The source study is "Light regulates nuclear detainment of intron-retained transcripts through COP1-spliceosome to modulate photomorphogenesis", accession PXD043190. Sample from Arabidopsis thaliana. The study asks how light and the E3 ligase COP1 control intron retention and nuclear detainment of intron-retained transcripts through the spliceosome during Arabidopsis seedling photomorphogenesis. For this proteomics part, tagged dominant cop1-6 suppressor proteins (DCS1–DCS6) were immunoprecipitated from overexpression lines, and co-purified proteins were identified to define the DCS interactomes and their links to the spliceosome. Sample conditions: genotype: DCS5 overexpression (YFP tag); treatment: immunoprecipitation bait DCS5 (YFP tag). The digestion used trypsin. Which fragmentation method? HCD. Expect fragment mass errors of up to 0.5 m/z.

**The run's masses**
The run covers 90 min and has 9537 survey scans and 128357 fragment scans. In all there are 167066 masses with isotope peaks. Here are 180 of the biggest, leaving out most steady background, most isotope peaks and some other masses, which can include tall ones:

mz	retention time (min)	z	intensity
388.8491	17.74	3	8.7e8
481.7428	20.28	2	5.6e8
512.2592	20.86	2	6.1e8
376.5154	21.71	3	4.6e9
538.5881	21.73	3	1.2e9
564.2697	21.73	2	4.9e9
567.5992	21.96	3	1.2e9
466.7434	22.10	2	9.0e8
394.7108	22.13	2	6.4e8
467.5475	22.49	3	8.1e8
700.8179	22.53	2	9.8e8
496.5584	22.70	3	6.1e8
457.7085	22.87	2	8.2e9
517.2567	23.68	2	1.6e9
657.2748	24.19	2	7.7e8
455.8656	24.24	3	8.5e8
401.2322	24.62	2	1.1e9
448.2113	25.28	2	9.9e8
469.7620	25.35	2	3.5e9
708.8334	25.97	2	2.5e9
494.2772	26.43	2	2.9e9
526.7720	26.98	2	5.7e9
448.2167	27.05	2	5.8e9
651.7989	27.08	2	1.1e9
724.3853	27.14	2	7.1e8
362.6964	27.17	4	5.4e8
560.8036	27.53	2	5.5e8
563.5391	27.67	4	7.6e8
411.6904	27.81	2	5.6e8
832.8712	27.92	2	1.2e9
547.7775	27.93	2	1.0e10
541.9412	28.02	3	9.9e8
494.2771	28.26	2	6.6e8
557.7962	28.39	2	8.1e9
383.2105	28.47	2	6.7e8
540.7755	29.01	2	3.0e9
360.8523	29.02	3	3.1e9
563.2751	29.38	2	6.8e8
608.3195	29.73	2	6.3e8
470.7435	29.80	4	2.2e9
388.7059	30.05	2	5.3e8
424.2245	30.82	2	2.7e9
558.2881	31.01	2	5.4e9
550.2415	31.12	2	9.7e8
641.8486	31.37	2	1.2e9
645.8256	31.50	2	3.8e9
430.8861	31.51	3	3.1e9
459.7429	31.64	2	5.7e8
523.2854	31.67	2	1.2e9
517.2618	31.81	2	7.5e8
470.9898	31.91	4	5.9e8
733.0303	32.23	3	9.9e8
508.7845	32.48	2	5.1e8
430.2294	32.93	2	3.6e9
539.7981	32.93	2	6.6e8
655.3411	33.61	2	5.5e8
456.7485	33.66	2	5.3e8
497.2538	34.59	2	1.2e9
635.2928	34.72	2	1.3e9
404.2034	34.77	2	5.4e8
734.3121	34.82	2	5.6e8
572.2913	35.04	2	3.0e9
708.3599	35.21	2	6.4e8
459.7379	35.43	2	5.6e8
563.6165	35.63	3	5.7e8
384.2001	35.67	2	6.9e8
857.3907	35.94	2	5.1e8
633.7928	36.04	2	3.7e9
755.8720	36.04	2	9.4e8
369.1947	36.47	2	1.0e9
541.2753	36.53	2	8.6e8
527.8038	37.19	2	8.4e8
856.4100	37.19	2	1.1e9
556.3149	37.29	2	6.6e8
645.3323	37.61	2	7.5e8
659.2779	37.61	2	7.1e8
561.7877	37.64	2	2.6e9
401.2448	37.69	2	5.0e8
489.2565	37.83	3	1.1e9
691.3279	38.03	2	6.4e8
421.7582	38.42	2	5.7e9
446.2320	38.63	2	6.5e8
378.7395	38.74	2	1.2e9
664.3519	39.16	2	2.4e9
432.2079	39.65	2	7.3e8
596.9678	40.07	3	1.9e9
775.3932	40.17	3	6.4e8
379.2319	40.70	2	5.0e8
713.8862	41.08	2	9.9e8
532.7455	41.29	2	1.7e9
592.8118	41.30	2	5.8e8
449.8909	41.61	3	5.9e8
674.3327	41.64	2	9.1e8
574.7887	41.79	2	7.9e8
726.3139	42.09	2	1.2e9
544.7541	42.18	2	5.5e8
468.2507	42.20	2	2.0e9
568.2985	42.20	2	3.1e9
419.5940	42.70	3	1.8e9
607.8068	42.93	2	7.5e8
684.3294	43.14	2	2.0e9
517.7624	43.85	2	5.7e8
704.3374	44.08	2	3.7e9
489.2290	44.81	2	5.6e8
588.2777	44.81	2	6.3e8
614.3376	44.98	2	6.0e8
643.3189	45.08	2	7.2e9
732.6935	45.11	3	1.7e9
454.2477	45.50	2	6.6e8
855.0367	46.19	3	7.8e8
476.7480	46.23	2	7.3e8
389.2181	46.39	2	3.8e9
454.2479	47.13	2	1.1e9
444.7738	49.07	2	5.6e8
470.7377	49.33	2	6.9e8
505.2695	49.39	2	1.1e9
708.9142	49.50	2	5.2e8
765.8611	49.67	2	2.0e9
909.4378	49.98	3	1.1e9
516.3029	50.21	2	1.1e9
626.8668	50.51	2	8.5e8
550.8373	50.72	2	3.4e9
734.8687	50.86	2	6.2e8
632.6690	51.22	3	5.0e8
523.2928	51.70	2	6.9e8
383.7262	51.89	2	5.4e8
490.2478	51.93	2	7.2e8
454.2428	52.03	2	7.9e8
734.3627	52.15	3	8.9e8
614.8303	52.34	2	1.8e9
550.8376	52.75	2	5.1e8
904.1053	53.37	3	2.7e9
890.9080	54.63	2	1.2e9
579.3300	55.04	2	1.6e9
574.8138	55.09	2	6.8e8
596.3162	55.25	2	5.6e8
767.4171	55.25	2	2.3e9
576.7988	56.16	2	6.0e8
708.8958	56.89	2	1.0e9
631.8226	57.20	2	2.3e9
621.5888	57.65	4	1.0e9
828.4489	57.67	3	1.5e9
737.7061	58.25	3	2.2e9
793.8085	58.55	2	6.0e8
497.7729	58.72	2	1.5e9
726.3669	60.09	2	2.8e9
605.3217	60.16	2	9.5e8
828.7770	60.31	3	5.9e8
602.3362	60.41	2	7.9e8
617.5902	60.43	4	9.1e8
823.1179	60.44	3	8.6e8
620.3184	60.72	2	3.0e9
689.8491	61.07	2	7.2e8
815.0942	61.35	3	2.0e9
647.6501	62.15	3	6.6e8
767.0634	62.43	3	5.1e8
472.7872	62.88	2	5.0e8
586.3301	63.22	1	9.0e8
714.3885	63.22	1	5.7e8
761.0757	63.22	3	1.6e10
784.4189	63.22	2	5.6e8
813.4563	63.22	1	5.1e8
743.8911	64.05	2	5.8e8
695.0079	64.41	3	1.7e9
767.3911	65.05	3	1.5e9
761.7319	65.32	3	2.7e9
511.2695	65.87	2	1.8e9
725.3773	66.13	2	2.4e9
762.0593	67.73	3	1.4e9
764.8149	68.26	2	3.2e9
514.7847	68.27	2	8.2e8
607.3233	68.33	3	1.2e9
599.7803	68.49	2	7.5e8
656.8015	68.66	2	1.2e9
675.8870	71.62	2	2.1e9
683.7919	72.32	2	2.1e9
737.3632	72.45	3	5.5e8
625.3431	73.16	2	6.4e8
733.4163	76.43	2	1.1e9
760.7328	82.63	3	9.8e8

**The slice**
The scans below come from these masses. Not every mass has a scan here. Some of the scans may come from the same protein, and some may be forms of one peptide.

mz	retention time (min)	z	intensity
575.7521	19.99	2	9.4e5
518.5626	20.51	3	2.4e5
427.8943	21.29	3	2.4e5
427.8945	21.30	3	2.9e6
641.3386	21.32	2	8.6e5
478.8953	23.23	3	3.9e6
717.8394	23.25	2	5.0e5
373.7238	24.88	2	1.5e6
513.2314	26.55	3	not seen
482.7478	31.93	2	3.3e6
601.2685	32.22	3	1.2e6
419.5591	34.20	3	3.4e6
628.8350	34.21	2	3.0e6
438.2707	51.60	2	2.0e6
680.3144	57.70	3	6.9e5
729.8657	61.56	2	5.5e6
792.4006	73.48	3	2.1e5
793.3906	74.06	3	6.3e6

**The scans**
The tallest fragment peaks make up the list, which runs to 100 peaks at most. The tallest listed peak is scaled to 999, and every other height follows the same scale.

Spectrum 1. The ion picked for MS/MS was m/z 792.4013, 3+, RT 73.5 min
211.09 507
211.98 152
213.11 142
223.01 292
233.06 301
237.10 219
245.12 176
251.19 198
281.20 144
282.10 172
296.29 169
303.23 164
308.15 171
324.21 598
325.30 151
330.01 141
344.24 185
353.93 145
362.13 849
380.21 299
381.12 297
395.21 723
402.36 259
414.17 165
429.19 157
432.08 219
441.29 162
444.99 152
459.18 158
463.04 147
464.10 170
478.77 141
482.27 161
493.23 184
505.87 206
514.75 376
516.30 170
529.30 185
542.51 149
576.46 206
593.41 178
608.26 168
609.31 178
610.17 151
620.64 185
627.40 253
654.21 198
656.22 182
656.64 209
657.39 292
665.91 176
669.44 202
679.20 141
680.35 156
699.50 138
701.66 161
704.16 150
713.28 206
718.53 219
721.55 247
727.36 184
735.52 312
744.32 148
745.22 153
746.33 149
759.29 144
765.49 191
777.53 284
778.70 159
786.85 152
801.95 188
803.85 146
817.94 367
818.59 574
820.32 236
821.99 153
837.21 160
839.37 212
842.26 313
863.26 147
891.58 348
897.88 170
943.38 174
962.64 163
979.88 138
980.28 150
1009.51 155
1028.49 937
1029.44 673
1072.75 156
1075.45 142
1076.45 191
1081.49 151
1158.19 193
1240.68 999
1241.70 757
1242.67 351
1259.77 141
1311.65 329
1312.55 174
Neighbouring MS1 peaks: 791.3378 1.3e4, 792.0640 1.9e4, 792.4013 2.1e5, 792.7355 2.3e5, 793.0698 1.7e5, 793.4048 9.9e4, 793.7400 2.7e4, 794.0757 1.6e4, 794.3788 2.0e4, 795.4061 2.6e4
Candidate: YSEITFPILAPDPATNKDVHF
Posterior probability: 99%
Other possibilities: n/a
From: Cytochrome f (petA, P56771)
Assignments: y(2) 303.23; y(3) 402.36; y(6) 759.29; y(9) 1028.49; y(9)++ 514.75; y(11) 1240.68; y(12) 1311.65; y(12)++ 656.64; y(15)++ 817.94; y(16)++ 891.58; b(2) 251.19; b(3) 380.21; b(4) 493.23; y(5)-H2O 627.40; y(9) M+1 1029.44; y(11) M+1 1241.70; y(12) M+1 1312.55

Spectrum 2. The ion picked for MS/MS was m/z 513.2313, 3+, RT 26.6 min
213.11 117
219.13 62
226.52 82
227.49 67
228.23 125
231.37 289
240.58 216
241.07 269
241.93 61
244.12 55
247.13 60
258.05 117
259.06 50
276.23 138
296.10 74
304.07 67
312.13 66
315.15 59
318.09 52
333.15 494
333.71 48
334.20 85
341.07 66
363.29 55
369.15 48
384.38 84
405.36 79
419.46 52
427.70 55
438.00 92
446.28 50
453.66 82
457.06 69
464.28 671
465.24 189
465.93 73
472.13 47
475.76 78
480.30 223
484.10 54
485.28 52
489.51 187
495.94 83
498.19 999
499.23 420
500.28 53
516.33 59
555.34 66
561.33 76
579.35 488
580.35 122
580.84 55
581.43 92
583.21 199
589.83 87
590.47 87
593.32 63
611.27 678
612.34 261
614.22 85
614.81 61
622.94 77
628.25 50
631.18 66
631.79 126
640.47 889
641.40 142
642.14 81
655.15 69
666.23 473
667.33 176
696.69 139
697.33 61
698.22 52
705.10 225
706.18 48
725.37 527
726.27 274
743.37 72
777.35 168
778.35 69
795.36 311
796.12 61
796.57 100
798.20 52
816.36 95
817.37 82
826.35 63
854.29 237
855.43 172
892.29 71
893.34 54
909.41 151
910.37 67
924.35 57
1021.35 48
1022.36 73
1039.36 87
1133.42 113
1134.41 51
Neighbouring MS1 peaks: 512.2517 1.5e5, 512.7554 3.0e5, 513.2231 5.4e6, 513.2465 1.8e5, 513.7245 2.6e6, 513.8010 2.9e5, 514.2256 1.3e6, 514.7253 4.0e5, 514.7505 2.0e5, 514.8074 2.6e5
Candidate: EETRLNESDMGEK
Posterior probability: 99%
Other possibilities: n/a
From: Elongation factor P (EF-P) family protein (At3g08740, A0A654F590)
Assignments: y(2) 276.23; y(3) 333.15; y(4) 464.28; y(5) 579.35; y(6) 666.23; y(6)++ 333.71; y(7) 795.36; y(8) 909.41; y(10)++ 589.83; y(11)++ 640.47; y(12)++ 705.10; b(4) 516.33; b(6) 743.37; b(8)++ 480.30; y(5)-H2O 561.33; y(7)-H2O 777.35; b(2)-H2O 241.07; b(4)-H2O 498.19; b(5)-H2O 611.27; b(6)-H2O 725.37; y(4) M+1 465.24; b(4)-H2O M+1 499.23; y(5) M+1 580.35; y(6) M+1 667.33; b(6)-H2O M+1 726.27; y(8) M+1 910.37

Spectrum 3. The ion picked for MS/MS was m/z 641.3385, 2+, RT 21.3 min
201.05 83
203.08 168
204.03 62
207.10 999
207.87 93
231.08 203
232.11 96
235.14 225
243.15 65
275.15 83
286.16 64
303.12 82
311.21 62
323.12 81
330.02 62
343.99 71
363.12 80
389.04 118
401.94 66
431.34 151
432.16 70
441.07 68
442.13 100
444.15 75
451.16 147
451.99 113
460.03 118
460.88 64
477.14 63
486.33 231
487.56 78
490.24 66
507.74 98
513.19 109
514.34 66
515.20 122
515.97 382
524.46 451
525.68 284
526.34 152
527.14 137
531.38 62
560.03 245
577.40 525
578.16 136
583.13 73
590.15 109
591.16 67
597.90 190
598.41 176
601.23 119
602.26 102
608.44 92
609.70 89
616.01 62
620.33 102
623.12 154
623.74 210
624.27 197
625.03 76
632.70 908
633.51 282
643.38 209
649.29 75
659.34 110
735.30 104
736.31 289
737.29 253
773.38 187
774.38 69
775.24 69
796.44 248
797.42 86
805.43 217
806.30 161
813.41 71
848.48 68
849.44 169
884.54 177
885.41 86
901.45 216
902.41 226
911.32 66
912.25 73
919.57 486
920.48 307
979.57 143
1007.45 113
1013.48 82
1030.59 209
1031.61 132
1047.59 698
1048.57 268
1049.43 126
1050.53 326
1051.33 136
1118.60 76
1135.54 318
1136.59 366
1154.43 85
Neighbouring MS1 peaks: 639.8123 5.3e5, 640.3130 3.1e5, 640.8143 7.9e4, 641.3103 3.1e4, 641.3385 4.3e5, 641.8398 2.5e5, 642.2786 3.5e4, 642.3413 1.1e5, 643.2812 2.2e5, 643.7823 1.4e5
Candidate: SFQNYRPNKK
Posterior probability: 99%
Other possibilities: n/a
From: Cytochrome f (petA, P56771)
Assignments: y(2) 275.15; y(4) 486.33; y(6) 805.43; y(7) 919.57; y(8) 1047.59; y(8)++ 524.46; y(9)++ 597.90; b(2) 235.14; b(3) 363.12; b(4) 477.14; b(6) 796.44; b(8) 1007.45; b(9) 1135.54; y(8)-NH3 1030.59; b(9)-NH3 1118.60; a(2) 207.10; p-H2O++ 632.70; b(6) M+1 797.42; y(7) M+1 920.48; y(8)-NH3 M+1 1031.61; y(8) M+1 1048.57

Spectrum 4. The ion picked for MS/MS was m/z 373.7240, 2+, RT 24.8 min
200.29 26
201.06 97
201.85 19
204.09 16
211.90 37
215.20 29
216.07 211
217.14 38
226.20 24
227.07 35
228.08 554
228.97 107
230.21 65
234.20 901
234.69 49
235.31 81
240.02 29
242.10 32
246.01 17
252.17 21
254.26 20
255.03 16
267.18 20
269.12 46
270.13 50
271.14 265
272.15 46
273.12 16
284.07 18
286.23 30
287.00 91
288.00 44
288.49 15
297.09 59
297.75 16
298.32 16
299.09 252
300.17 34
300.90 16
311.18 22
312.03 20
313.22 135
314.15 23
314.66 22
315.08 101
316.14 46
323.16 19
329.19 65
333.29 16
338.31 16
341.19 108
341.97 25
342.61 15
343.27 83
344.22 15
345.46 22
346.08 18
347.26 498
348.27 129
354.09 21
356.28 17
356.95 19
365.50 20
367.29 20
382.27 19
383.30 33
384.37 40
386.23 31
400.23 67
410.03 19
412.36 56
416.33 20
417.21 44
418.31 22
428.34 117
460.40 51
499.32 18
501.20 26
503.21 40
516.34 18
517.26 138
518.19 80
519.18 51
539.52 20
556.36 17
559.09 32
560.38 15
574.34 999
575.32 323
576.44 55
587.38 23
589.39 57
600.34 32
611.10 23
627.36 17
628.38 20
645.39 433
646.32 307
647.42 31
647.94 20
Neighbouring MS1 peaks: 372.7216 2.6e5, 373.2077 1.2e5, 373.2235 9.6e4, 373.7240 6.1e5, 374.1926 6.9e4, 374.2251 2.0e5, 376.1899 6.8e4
Candidate: TAGGIISK
Posterior probability: 99%
Other possibilities: n/a
From: Cytochrome f (petA, P56771)
Assignments: y(2) 234.20; y(3) 347.26; y(4) 460.40; y(5) 517.26; y(6) 574.34; y(7) 645.39; b(4) 287.00; b(5) 400.23; b(7) 600.34; y(2)-H2O 216.07; y(3)-H2O 329.19; b(4)-H2O 269.12; y(6) M+1 575.32

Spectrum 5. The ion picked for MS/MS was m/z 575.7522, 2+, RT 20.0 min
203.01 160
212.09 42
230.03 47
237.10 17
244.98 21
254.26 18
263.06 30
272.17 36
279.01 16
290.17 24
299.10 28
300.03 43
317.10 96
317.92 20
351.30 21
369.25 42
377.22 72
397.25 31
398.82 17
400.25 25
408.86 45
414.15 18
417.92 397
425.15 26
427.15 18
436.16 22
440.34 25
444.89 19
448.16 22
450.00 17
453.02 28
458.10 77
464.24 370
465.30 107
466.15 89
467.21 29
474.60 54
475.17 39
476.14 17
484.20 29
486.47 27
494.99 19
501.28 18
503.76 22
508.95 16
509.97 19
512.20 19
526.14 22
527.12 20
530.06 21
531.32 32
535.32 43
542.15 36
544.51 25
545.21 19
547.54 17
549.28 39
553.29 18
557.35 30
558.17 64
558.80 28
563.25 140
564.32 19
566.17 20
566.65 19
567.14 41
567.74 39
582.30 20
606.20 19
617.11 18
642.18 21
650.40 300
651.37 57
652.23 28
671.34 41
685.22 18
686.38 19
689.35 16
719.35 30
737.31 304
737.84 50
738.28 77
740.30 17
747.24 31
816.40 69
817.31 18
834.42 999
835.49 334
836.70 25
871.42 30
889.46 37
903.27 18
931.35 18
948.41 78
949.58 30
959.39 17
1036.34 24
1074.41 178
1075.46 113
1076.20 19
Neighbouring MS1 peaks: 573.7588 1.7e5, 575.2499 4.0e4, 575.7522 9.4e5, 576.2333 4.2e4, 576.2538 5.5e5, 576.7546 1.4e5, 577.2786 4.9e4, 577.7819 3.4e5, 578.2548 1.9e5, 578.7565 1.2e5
Candidate: SDNPSSVSSDR
Posterior probability: 99%
Other possibilities: n/a
From: Probable alpha,alpha-trehalose-phosphate synthase [UDP-forming] 7 (TPS7, Q9LMI0)
Assignments: y(2) 290.17; y(3) 377.22; y(4) 464.24; y(5) 563.25; y(6) 650.40; y(7) 737.31; y(8) 834.42; y(8)++ 417.92; b(2) 203.01; b(3) 317.10; y(2)-H2O 272.17; y(7)-H2O 719.35; y(8)-H2O 816.40; b(3)-H2O 299.10; b(3)-NH3 300.03; b(5)-NH3 484.20; y(4) M+1 465.30; y(5) M+1 564.32; y(6) M+1 651.37; y(8)-H2O M+1 817.31; y(8) M+1 835.49

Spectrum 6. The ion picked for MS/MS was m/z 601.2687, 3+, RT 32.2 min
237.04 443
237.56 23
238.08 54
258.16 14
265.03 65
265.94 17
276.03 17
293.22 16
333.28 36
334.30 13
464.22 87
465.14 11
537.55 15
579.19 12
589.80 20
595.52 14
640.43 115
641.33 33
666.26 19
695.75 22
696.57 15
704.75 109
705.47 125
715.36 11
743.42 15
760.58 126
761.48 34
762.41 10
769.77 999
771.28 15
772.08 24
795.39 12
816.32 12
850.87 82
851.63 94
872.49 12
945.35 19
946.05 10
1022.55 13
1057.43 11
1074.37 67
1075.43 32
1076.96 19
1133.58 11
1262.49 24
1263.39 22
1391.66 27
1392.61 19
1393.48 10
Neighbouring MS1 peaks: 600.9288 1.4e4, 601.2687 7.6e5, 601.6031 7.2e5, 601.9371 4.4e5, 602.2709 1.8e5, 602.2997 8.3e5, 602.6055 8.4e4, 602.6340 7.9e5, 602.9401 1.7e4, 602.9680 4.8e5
Compared with scan 2, the neutral mass is about 264.11 Da heavier. Recurring here: that scan's y(3), y(4), y(11)++ and y(12)++.
Candidate: TYEETRLNESDMGEK
Posterior probability: 99%
Other possibilities: n/a
From: Elongation factor P (EF-P) family protein (At3g08740, A0A654F590)
Assignments: y(3) 333.28; y(4) 464.22; y(11)++ 640.43; y(12)++ 704.75; y(13)++ 769.77; y(14)++ 850.87; b(2) 265.03; y(11)-NH3 1262.49; y(12)-NH3 1391.66; y(12)-H2O++ 695.75; y(13)-H2O++ 760.58; a(2) 237.04; y(4) M+1 465.14; y(11)-NH3 M+1 1263.39; y(12)-NH3 M+1 1392.61

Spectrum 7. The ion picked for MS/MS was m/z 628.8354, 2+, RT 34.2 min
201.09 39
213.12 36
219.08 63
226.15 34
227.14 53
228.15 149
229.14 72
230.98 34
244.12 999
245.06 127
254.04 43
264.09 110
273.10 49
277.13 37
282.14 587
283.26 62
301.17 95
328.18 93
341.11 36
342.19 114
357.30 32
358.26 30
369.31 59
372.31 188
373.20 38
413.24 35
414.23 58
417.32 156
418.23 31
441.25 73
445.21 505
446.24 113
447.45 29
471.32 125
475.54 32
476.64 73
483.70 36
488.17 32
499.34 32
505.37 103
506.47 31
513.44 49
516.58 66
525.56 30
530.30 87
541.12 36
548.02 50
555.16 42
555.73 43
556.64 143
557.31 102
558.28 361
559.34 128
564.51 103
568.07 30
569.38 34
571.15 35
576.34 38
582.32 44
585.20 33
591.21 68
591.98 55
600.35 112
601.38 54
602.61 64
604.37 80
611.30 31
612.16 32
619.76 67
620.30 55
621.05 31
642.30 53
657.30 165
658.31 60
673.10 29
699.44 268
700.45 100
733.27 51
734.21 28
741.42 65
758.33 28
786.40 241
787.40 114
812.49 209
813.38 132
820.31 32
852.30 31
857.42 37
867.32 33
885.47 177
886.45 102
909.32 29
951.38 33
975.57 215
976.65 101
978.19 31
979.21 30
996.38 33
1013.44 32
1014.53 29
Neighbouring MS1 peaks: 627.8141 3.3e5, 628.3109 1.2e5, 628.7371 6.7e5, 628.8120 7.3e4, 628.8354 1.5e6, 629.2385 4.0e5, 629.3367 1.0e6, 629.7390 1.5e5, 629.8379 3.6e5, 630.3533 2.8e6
Candidate: SGHYIVEVKPQ
Posterior probability: 99%
Other possibilities: n/a
From: Probable alpha,alpha-trehalose-phosphate synthase [UDP-forming] 7 (TPS7, Q9LMI0)
Assignments: y(2) 244.12; y(3) 372.31; y(4) 471.32; y(5) 600.35; y(5)++ 301.17; y(6) 699.44; y(7) 812.49; y(8) 975.57; b(3) 282.14; b(4) 445.21; b(5) 558.28; b(6) 657.30; b(7) 786.40; b(8) 885.47; y(2)-H2O 226.15; y(2)-NH3 227.14; y(5)-H2O 582.32; b(3)-H2O 264.09; a(5) 530.30; y(3) M+1 373.20; b(4) M+1 446.24; b(5) M+1 559.34; y(5) M+1 601.38; b(6) M+1 658.31; y(6) M+1 700.45; b(7) M+1 787.40; y(7) M+1 813.38; b(8) M+1 886.45; y(8) M+1 976.65

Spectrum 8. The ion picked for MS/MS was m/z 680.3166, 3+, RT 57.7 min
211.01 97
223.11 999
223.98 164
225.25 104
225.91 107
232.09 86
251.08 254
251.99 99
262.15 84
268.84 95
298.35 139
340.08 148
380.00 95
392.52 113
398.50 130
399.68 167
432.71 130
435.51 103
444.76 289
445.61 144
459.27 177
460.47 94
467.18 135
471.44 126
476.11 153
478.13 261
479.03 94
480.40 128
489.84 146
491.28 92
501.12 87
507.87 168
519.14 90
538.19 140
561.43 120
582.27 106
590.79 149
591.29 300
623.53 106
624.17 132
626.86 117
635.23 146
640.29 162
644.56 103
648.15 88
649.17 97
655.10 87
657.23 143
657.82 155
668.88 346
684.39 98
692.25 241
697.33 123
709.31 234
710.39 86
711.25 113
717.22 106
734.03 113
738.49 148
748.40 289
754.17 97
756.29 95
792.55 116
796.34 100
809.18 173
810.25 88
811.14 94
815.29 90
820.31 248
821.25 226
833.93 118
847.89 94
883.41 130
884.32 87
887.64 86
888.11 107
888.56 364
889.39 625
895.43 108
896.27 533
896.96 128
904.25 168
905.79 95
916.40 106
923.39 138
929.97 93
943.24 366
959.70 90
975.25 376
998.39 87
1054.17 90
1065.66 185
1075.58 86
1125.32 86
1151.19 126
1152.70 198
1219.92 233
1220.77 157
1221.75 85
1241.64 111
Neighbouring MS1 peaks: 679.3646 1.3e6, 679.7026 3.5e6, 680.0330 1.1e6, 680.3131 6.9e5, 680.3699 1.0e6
Candidate: SYYDKYPFSPLSDDVSR
Posterior probability: 99%
Other possibilities: n/a
From: Retinal-binding protein (TOPTELOMERE.1, F4K7W6)
Assignments: y(2) 262.15; y(4) 476.11; y(5) 591.29; y(8) 888.56; y(8)++ 444.76; y(9) 975.25; b(2) 251.08; b(5) 657.23; b(6) 820.31; b(15)++ 889.39; b(5)-NH3 640.29; a(2) 223.11; b(7)++ or y(4)-NH3 459.27

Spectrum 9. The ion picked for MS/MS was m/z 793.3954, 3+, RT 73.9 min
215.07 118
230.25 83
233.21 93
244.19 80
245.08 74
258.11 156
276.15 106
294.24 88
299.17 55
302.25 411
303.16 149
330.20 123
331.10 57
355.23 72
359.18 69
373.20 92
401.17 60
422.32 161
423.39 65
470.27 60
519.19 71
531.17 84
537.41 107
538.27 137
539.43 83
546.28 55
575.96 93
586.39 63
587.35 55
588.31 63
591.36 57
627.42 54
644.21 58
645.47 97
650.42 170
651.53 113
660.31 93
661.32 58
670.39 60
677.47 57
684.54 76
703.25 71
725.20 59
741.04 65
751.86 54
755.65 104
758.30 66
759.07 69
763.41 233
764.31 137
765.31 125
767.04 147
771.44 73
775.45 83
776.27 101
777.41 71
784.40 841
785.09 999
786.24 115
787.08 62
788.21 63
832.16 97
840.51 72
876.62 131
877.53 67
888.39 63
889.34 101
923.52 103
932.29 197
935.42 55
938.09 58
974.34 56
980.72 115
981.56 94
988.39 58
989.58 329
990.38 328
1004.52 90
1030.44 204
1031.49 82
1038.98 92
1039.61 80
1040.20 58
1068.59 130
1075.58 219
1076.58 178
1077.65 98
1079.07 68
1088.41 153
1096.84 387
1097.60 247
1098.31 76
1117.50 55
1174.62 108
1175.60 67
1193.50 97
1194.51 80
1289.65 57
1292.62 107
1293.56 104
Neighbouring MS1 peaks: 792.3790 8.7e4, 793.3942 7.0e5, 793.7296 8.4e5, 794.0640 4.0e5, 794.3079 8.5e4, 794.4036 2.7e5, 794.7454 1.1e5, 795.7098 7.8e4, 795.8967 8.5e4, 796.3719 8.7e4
Candidate: SVDVDSNEQDDVAQILLDKFK
Posterior probability: 99%
Other possibilities: n/a
From: Probable alpha,alpha-trehalose-phosphate synthase [UDP-forming] 7 (TPS7, Q9LMI0)
Assignments: y(2) 294.24; y(3) 422.32; y(4) 537.41; y(5) 650.42; y(6) 763.41; y(7) 876.62; y(8) 1004.52; y(9) 1075.58; y(10) 1174.62; y(11) 1289.65; y(11)++ 645.47; y(13)++ 767.04; y(16)++ 932.29; y(17)++ 989.58; y(17)+++ 660.31; y(18)++ 1038.98; y(19)++ 1096.84; b(3) 302.25; b(4) 401.17; b(9) 974.34; b(14)++ 751.86; y(2)-H2O 276.15; y(6) M+1 764.31; y(7) M+1 877.53; y(9) M+1 1076.58; y(10) M+1 1175.60

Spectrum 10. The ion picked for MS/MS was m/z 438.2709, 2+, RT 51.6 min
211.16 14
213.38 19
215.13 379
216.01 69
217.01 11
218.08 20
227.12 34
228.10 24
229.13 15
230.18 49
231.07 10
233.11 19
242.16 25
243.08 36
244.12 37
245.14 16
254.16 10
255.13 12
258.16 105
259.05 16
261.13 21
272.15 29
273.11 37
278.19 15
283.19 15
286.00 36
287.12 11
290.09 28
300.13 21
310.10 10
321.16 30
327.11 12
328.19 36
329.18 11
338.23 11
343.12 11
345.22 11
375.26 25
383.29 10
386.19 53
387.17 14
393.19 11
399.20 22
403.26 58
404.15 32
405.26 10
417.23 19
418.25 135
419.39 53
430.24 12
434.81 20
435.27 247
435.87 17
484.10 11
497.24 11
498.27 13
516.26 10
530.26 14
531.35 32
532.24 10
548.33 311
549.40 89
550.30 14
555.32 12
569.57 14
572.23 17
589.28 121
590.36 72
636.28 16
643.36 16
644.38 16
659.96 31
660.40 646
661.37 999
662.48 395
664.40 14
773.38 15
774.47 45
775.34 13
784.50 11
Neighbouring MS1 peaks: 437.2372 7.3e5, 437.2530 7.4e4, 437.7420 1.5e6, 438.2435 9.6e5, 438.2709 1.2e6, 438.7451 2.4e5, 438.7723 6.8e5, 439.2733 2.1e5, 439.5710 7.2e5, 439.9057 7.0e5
Candidate: TLILPYR
Posterior probability: 99%
Other possibilities: n/a
From: Retinal-binding protein (TOPTELOMERE.1, F4K7W6)
Assignments: y(3) 435.27; y(4) 548.33; y(5) 661.37; y(6) 774.47; b(2) 215.13; b(3) 328.19; y(2)-NH3 321.16; y(3)-NH3 418.25; y(4)-NH3 531.35; a(3) 300.13; y(3)-NH3 M+1 419.39; y(4)-NH3 M+1 532.24; y(4) M+1 549.40; y(5) M+1 662.48; y(6) M+1 775.34

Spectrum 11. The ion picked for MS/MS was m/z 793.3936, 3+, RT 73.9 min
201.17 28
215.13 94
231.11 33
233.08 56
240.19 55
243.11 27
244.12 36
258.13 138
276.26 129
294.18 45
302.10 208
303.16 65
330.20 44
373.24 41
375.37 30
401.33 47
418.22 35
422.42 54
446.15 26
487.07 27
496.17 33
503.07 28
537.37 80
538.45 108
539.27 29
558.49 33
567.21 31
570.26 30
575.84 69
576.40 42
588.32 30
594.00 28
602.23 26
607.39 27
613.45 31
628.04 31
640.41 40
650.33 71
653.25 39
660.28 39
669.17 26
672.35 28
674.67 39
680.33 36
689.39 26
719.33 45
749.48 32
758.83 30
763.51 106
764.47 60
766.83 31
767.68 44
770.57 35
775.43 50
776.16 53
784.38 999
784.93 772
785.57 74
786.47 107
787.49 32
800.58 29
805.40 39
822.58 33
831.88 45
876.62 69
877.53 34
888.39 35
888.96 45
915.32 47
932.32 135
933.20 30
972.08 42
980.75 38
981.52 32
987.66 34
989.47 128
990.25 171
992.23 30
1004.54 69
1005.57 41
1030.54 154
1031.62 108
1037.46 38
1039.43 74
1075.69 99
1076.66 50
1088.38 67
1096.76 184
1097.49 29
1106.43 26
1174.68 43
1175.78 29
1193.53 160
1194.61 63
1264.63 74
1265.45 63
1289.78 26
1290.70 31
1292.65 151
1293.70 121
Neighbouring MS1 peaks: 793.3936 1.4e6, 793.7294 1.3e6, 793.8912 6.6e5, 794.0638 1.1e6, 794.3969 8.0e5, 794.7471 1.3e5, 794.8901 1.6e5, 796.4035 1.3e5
The same precursor as scan 9 and at about the same time. Recurring here: scan 9's y(7), y(8), y(9), y(10), y(11), y(16)++, y(17)++ and y(19)++.
Candidate: SVDVDSNEQDDVAQILLDKFK
Posterior probability: 99%
Other possibilities: n/a
From: Probable alpha,alpha-trehalose-phosphate synthase [UDP-forming] 7 (TPS7, Q9LMI0)
Assignments: y(2) 294.18; y(4) 537.37; y(5) 650.33; y(6) 763.51; y(7) 876.62; y(8) 1004.54; y(9) 1075.69; y(9)++ 538.45; y(10) 1174.68; y(11) 1289.78; y(16)++ 932.32; y(17)++ 989.47; y(19)++ 1096.76; b(3) 302.10; y(2)-H2O 276.26; y(6) M+1 764.47; y(7) M+1 877.53; y(8) M+1 1005.57; y(9) M+1 1076.66; y(10) M+1 1175.78

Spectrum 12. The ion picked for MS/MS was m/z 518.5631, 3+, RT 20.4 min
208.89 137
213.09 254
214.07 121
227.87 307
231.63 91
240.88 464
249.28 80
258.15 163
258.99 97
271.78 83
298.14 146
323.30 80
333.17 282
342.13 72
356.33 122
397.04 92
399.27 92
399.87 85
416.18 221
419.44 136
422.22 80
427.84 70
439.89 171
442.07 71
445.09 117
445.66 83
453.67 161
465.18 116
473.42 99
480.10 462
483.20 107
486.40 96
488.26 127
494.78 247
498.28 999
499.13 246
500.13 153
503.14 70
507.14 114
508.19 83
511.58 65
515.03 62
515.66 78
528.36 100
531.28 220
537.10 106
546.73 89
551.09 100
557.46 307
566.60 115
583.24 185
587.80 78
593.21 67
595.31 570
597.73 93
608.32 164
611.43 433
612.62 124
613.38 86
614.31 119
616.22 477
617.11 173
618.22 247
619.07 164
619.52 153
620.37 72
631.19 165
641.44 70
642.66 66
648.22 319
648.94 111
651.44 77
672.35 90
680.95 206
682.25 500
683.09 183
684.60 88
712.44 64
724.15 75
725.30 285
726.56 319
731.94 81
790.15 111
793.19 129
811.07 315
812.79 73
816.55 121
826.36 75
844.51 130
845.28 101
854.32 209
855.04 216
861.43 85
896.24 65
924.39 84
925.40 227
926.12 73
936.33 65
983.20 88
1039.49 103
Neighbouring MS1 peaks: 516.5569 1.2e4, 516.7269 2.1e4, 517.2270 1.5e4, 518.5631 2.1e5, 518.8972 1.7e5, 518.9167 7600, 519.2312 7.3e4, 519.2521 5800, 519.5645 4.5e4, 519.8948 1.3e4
Compared with scan 2, the neutral mass is about 16.00 Da heavier. Shared peaks include that scan's y(3). Moved by the same mass: scan 2's y(4) to 480.10, y(5) to 595.31, y(6) to 682.25, y(7) to 811.07, y(8) to 925.40.
Candidate: EETRLNESDM[+15.9949]GEK
Posterior probability: 99%
Other possibilities: n/a
From: Elongation factor P (EF-P) family protein (At3g08740, A0A654F590)
Assignments: y(3) 333.17; y(4) 480.10; y(5) 595.31; y(6) 682.25; y(7) 811.07; y(8) 925.40; y(10)++ 597.73; y(11)++ 648.22; b(10)++ 611.43; b(4)-H2O 498.28; b(7)-H2O++ 427.84; b(4)-H2O M+1 499.13; y(6) M+1 683.09

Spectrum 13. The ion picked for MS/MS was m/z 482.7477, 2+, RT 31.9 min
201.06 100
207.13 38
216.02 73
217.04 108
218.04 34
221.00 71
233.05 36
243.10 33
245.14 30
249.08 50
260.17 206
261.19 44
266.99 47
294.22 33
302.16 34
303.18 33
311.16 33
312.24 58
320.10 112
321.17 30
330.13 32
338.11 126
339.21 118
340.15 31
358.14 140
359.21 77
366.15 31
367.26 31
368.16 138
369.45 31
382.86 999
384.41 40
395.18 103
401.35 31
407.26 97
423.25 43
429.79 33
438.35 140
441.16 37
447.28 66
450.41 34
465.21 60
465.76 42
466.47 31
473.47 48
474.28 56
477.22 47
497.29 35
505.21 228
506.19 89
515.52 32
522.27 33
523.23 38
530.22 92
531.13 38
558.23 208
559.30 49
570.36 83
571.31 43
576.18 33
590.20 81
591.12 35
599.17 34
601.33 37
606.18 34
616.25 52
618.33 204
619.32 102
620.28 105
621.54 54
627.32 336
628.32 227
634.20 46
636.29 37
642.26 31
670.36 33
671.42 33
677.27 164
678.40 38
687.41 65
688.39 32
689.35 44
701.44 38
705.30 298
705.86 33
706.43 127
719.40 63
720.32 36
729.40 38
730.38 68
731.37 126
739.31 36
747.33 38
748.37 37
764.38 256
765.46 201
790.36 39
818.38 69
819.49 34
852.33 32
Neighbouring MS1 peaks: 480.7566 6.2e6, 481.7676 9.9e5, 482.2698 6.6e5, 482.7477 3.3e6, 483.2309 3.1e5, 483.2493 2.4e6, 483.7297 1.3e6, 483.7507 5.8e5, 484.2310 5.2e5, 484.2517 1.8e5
Candidate: AEHGYFLK
Posterior probability: 99%
Other possibilities: n/a
From: Probable alpha,alpha-trehalose-phosphate synthase [UDP-forming] 7 (TPS7, Q9LMI0)
Assignments: y(2) 260.17; y(3) 407.26; y(4) 570.36; y(5) 627.32; y(6) 764.38; y(6)++ 382.86; b(2) 201.06; b(3) 338.11; b(4) 395.18; b(5) 558.23; b(6) 705.30; b(7) 818.38; y(2)-NH3 243.10; y(6)-NH3 747.33; b(3)-H2O 320.10; a(5) 530.22; a(6) 677.27; b(5) M+1 559.30; b(7) M+1 819.49

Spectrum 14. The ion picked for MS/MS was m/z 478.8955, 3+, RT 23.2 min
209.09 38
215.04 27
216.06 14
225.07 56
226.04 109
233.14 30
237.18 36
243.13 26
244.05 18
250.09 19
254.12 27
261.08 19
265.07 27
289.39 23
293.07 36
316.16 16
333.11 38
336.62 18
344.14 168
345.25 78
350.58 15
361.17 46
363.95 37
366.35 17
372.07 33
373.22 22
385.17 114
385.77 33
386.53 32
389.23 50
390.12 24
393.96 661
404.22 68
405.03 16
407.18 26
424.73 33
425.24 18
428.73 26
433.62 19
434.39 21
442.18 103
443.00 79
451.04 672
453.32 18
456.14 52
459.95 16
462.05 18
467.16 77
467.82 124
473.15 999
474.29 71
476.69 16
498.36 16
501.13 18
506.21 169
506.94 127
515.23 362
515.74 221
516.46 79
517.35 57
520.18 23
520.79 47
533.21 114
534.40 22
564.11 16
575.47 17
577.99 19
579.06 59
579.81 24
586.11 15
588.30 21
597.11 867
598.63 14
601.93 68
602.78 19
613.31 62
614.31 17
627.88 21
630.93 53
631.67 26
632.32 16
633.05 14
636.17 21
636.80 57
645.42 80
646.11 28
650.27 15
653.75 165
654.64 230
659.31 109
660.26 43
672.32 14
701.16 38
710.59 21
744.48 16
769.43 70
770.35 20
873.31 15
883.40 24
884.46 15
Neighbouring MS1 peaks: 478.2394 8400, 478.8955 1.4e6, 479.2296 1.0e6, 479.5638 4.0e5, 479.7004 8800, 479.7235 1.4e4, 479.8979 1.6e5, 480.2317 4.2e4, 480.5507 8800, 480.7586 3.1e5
Candidate: QNYENPREATGR
Posterior probability: 99%
Other possibilities: n/a
From: Cytochrome f (petA, P56771)
Assignments: y(3) 333.11; y(4) 404.22; y(5) 533.21; y(7)++ 393.96; y(8)++ 451.04; y(9)++ 515.23; y(9)+++ 344.14; y(10)++ 597.11; y(11)++ 653.75; b(2) 243.13; y(9)-H2O++ 506.21; b(2)-NH3 226.04; y(7)-NH3++ or y(7)-H2O++ 385.17; p-H2O+++ 473.15; y(4) M+1 405.03; y(5) M+1 534.40

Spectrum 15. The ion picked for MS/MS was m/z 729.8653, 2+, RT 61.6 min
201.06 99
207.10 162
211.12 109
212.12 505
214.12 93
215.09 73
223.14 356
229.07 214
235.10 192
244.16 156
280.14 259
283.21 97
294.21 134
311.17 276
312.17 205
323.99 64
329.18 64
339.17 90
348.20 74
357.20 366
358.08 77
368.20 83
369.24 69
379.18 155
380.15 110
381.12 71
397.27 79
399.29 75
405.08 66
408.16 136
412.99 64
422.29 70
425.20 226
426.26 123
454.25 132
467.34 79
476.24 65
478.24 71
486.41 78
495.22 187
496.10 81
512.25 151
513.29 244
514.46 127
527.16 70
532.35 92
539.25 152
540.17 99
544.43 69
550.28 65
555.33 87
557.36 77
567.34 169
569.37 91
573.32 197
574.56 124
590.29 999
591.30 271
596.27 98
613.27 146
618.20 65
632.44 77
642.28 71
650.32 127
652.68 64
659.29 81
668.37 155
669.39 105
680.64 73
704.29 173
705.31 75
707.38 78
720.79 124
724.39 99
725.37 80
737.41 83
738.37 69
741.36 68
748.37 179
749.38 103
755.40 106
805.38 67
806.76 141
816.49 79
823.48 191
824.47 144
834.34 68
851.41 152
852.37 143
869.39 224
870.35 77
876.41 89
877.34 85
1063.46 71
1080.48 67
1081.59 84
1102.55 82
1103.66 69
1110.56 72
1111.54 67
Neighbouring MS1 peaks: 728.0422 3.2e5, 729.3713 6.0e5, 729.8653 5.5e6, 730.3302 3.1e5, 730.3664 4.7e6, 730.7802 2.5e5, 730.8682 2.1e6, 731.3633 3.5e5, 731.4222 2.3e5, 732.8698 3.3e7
Candidate: LDQPLTSNPNVGGF
Posterior probability: 99%
Other possibilities: n/a
From: Cytochrome f (petA, P56771)
Assignments: y(2) 223.14; y(3) 280.14; y(4) 379.18; y(6) 590.29; y(7) 704.29; y(11) 1102.55; b(2) 229.07; b(3) 357.20; b(4) 454.25; b(5) 567.34; b(6) 668.37; b(7) 755.40; b(8) 869.39; b(10) 1080.48; y(5)-NH3 476.24; b(2)-H2O 211.12; b(3)-H2O 339.17; b(5)-NH3 550.28; b(6)-H2O 650.32; b(7)-H2O 737.41; b(8)-H2O 851.41; b(10)-NH3 1063.46; a(2) 201.06; a(3) 329.18; a(5) 539.25; p-H2O++ 720.79; b(3) M+1 358.08; y(6) M+1 591.30; y(7) M+1 705.31; b(8) M+1 870.35; y(11) M+1 1103.66

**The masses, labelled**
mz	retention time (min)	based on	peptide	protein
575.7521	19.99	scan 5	SDNPSSVSSDR	TPS7
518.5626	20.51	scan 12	EETRLNESDM[+15.9949]GEK	Elongation factor P (EF-P) family protein (A0A654F590)
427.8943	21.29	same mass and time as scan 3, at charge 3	SFQNYRPNKK	petA
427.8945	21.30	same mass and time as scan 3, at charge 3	SFQNYRPNKK	petA
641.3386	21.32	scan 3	SFQNYRPNKK	petA
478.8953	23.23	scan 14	QNYENPREATGR	petA
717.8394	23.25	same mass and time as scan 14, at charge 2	QNYENPREATGR	petA
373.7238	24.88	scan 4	TAGGIISK	petA
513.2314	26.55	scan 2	EETRLNESDMGEK	Elongation factor P (EF-P) family protein (A0A654F590)
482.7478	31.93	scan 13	AEHGYFLK	TPS7
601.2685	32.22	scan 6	TYEETRLNESDMGEK	Elongation factor P (EF-P) family protein (A0A654F590)
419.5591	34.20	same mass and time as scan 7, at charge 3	SGHYIVEVKPQ	TPS7
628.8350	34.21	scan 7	SGHYIVEVKPQ	TPS7
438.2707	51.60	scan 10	TLILPYR	TOPTELOMERE.1
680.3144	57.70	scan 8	SYYDKYPFSPLSDDVSR	TOPTELOMERE.1
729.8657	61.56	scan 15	LDQPLTSNPNVGGF	petA
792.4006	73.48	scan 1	YSEITFPILAPDPATNKDVHF	petA
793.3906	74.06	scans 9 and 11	SVDVDSNEQDDVAQILLDKFK	TPS7

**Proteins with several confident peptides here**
- Scans 1, 3, 4, 14 and 15: 5 peptides of Cytochrome f (petA, P56771). These scans cover residues 42-53, 136-145, 158-178, 209-216 and 258-271 of its 320 residues.
- Scans 2, 6 and 12: 2 peptides of Elongation factor P (EF-P) family protein (At3g08740, A0A654F590). These scans cover residues 138-152 of its 236 residues.
- Scans 5, 7, 9, 11 and 13: 4 peptides of Probable alpha,alpha-trehalose-phosphate synthase [UDP-forming] 7 (TPS7, Q9LMI0). These scans cover residues 50-60, 109-129, 650-657 and 738-748 of its 851 residues.
- Scans 8 and 10: 2 peptides of Retinal-binding protein (TOPTELOMERE.1, F4K7W6). These scans cover residues 17-33 and 419-425 of its 479 residues.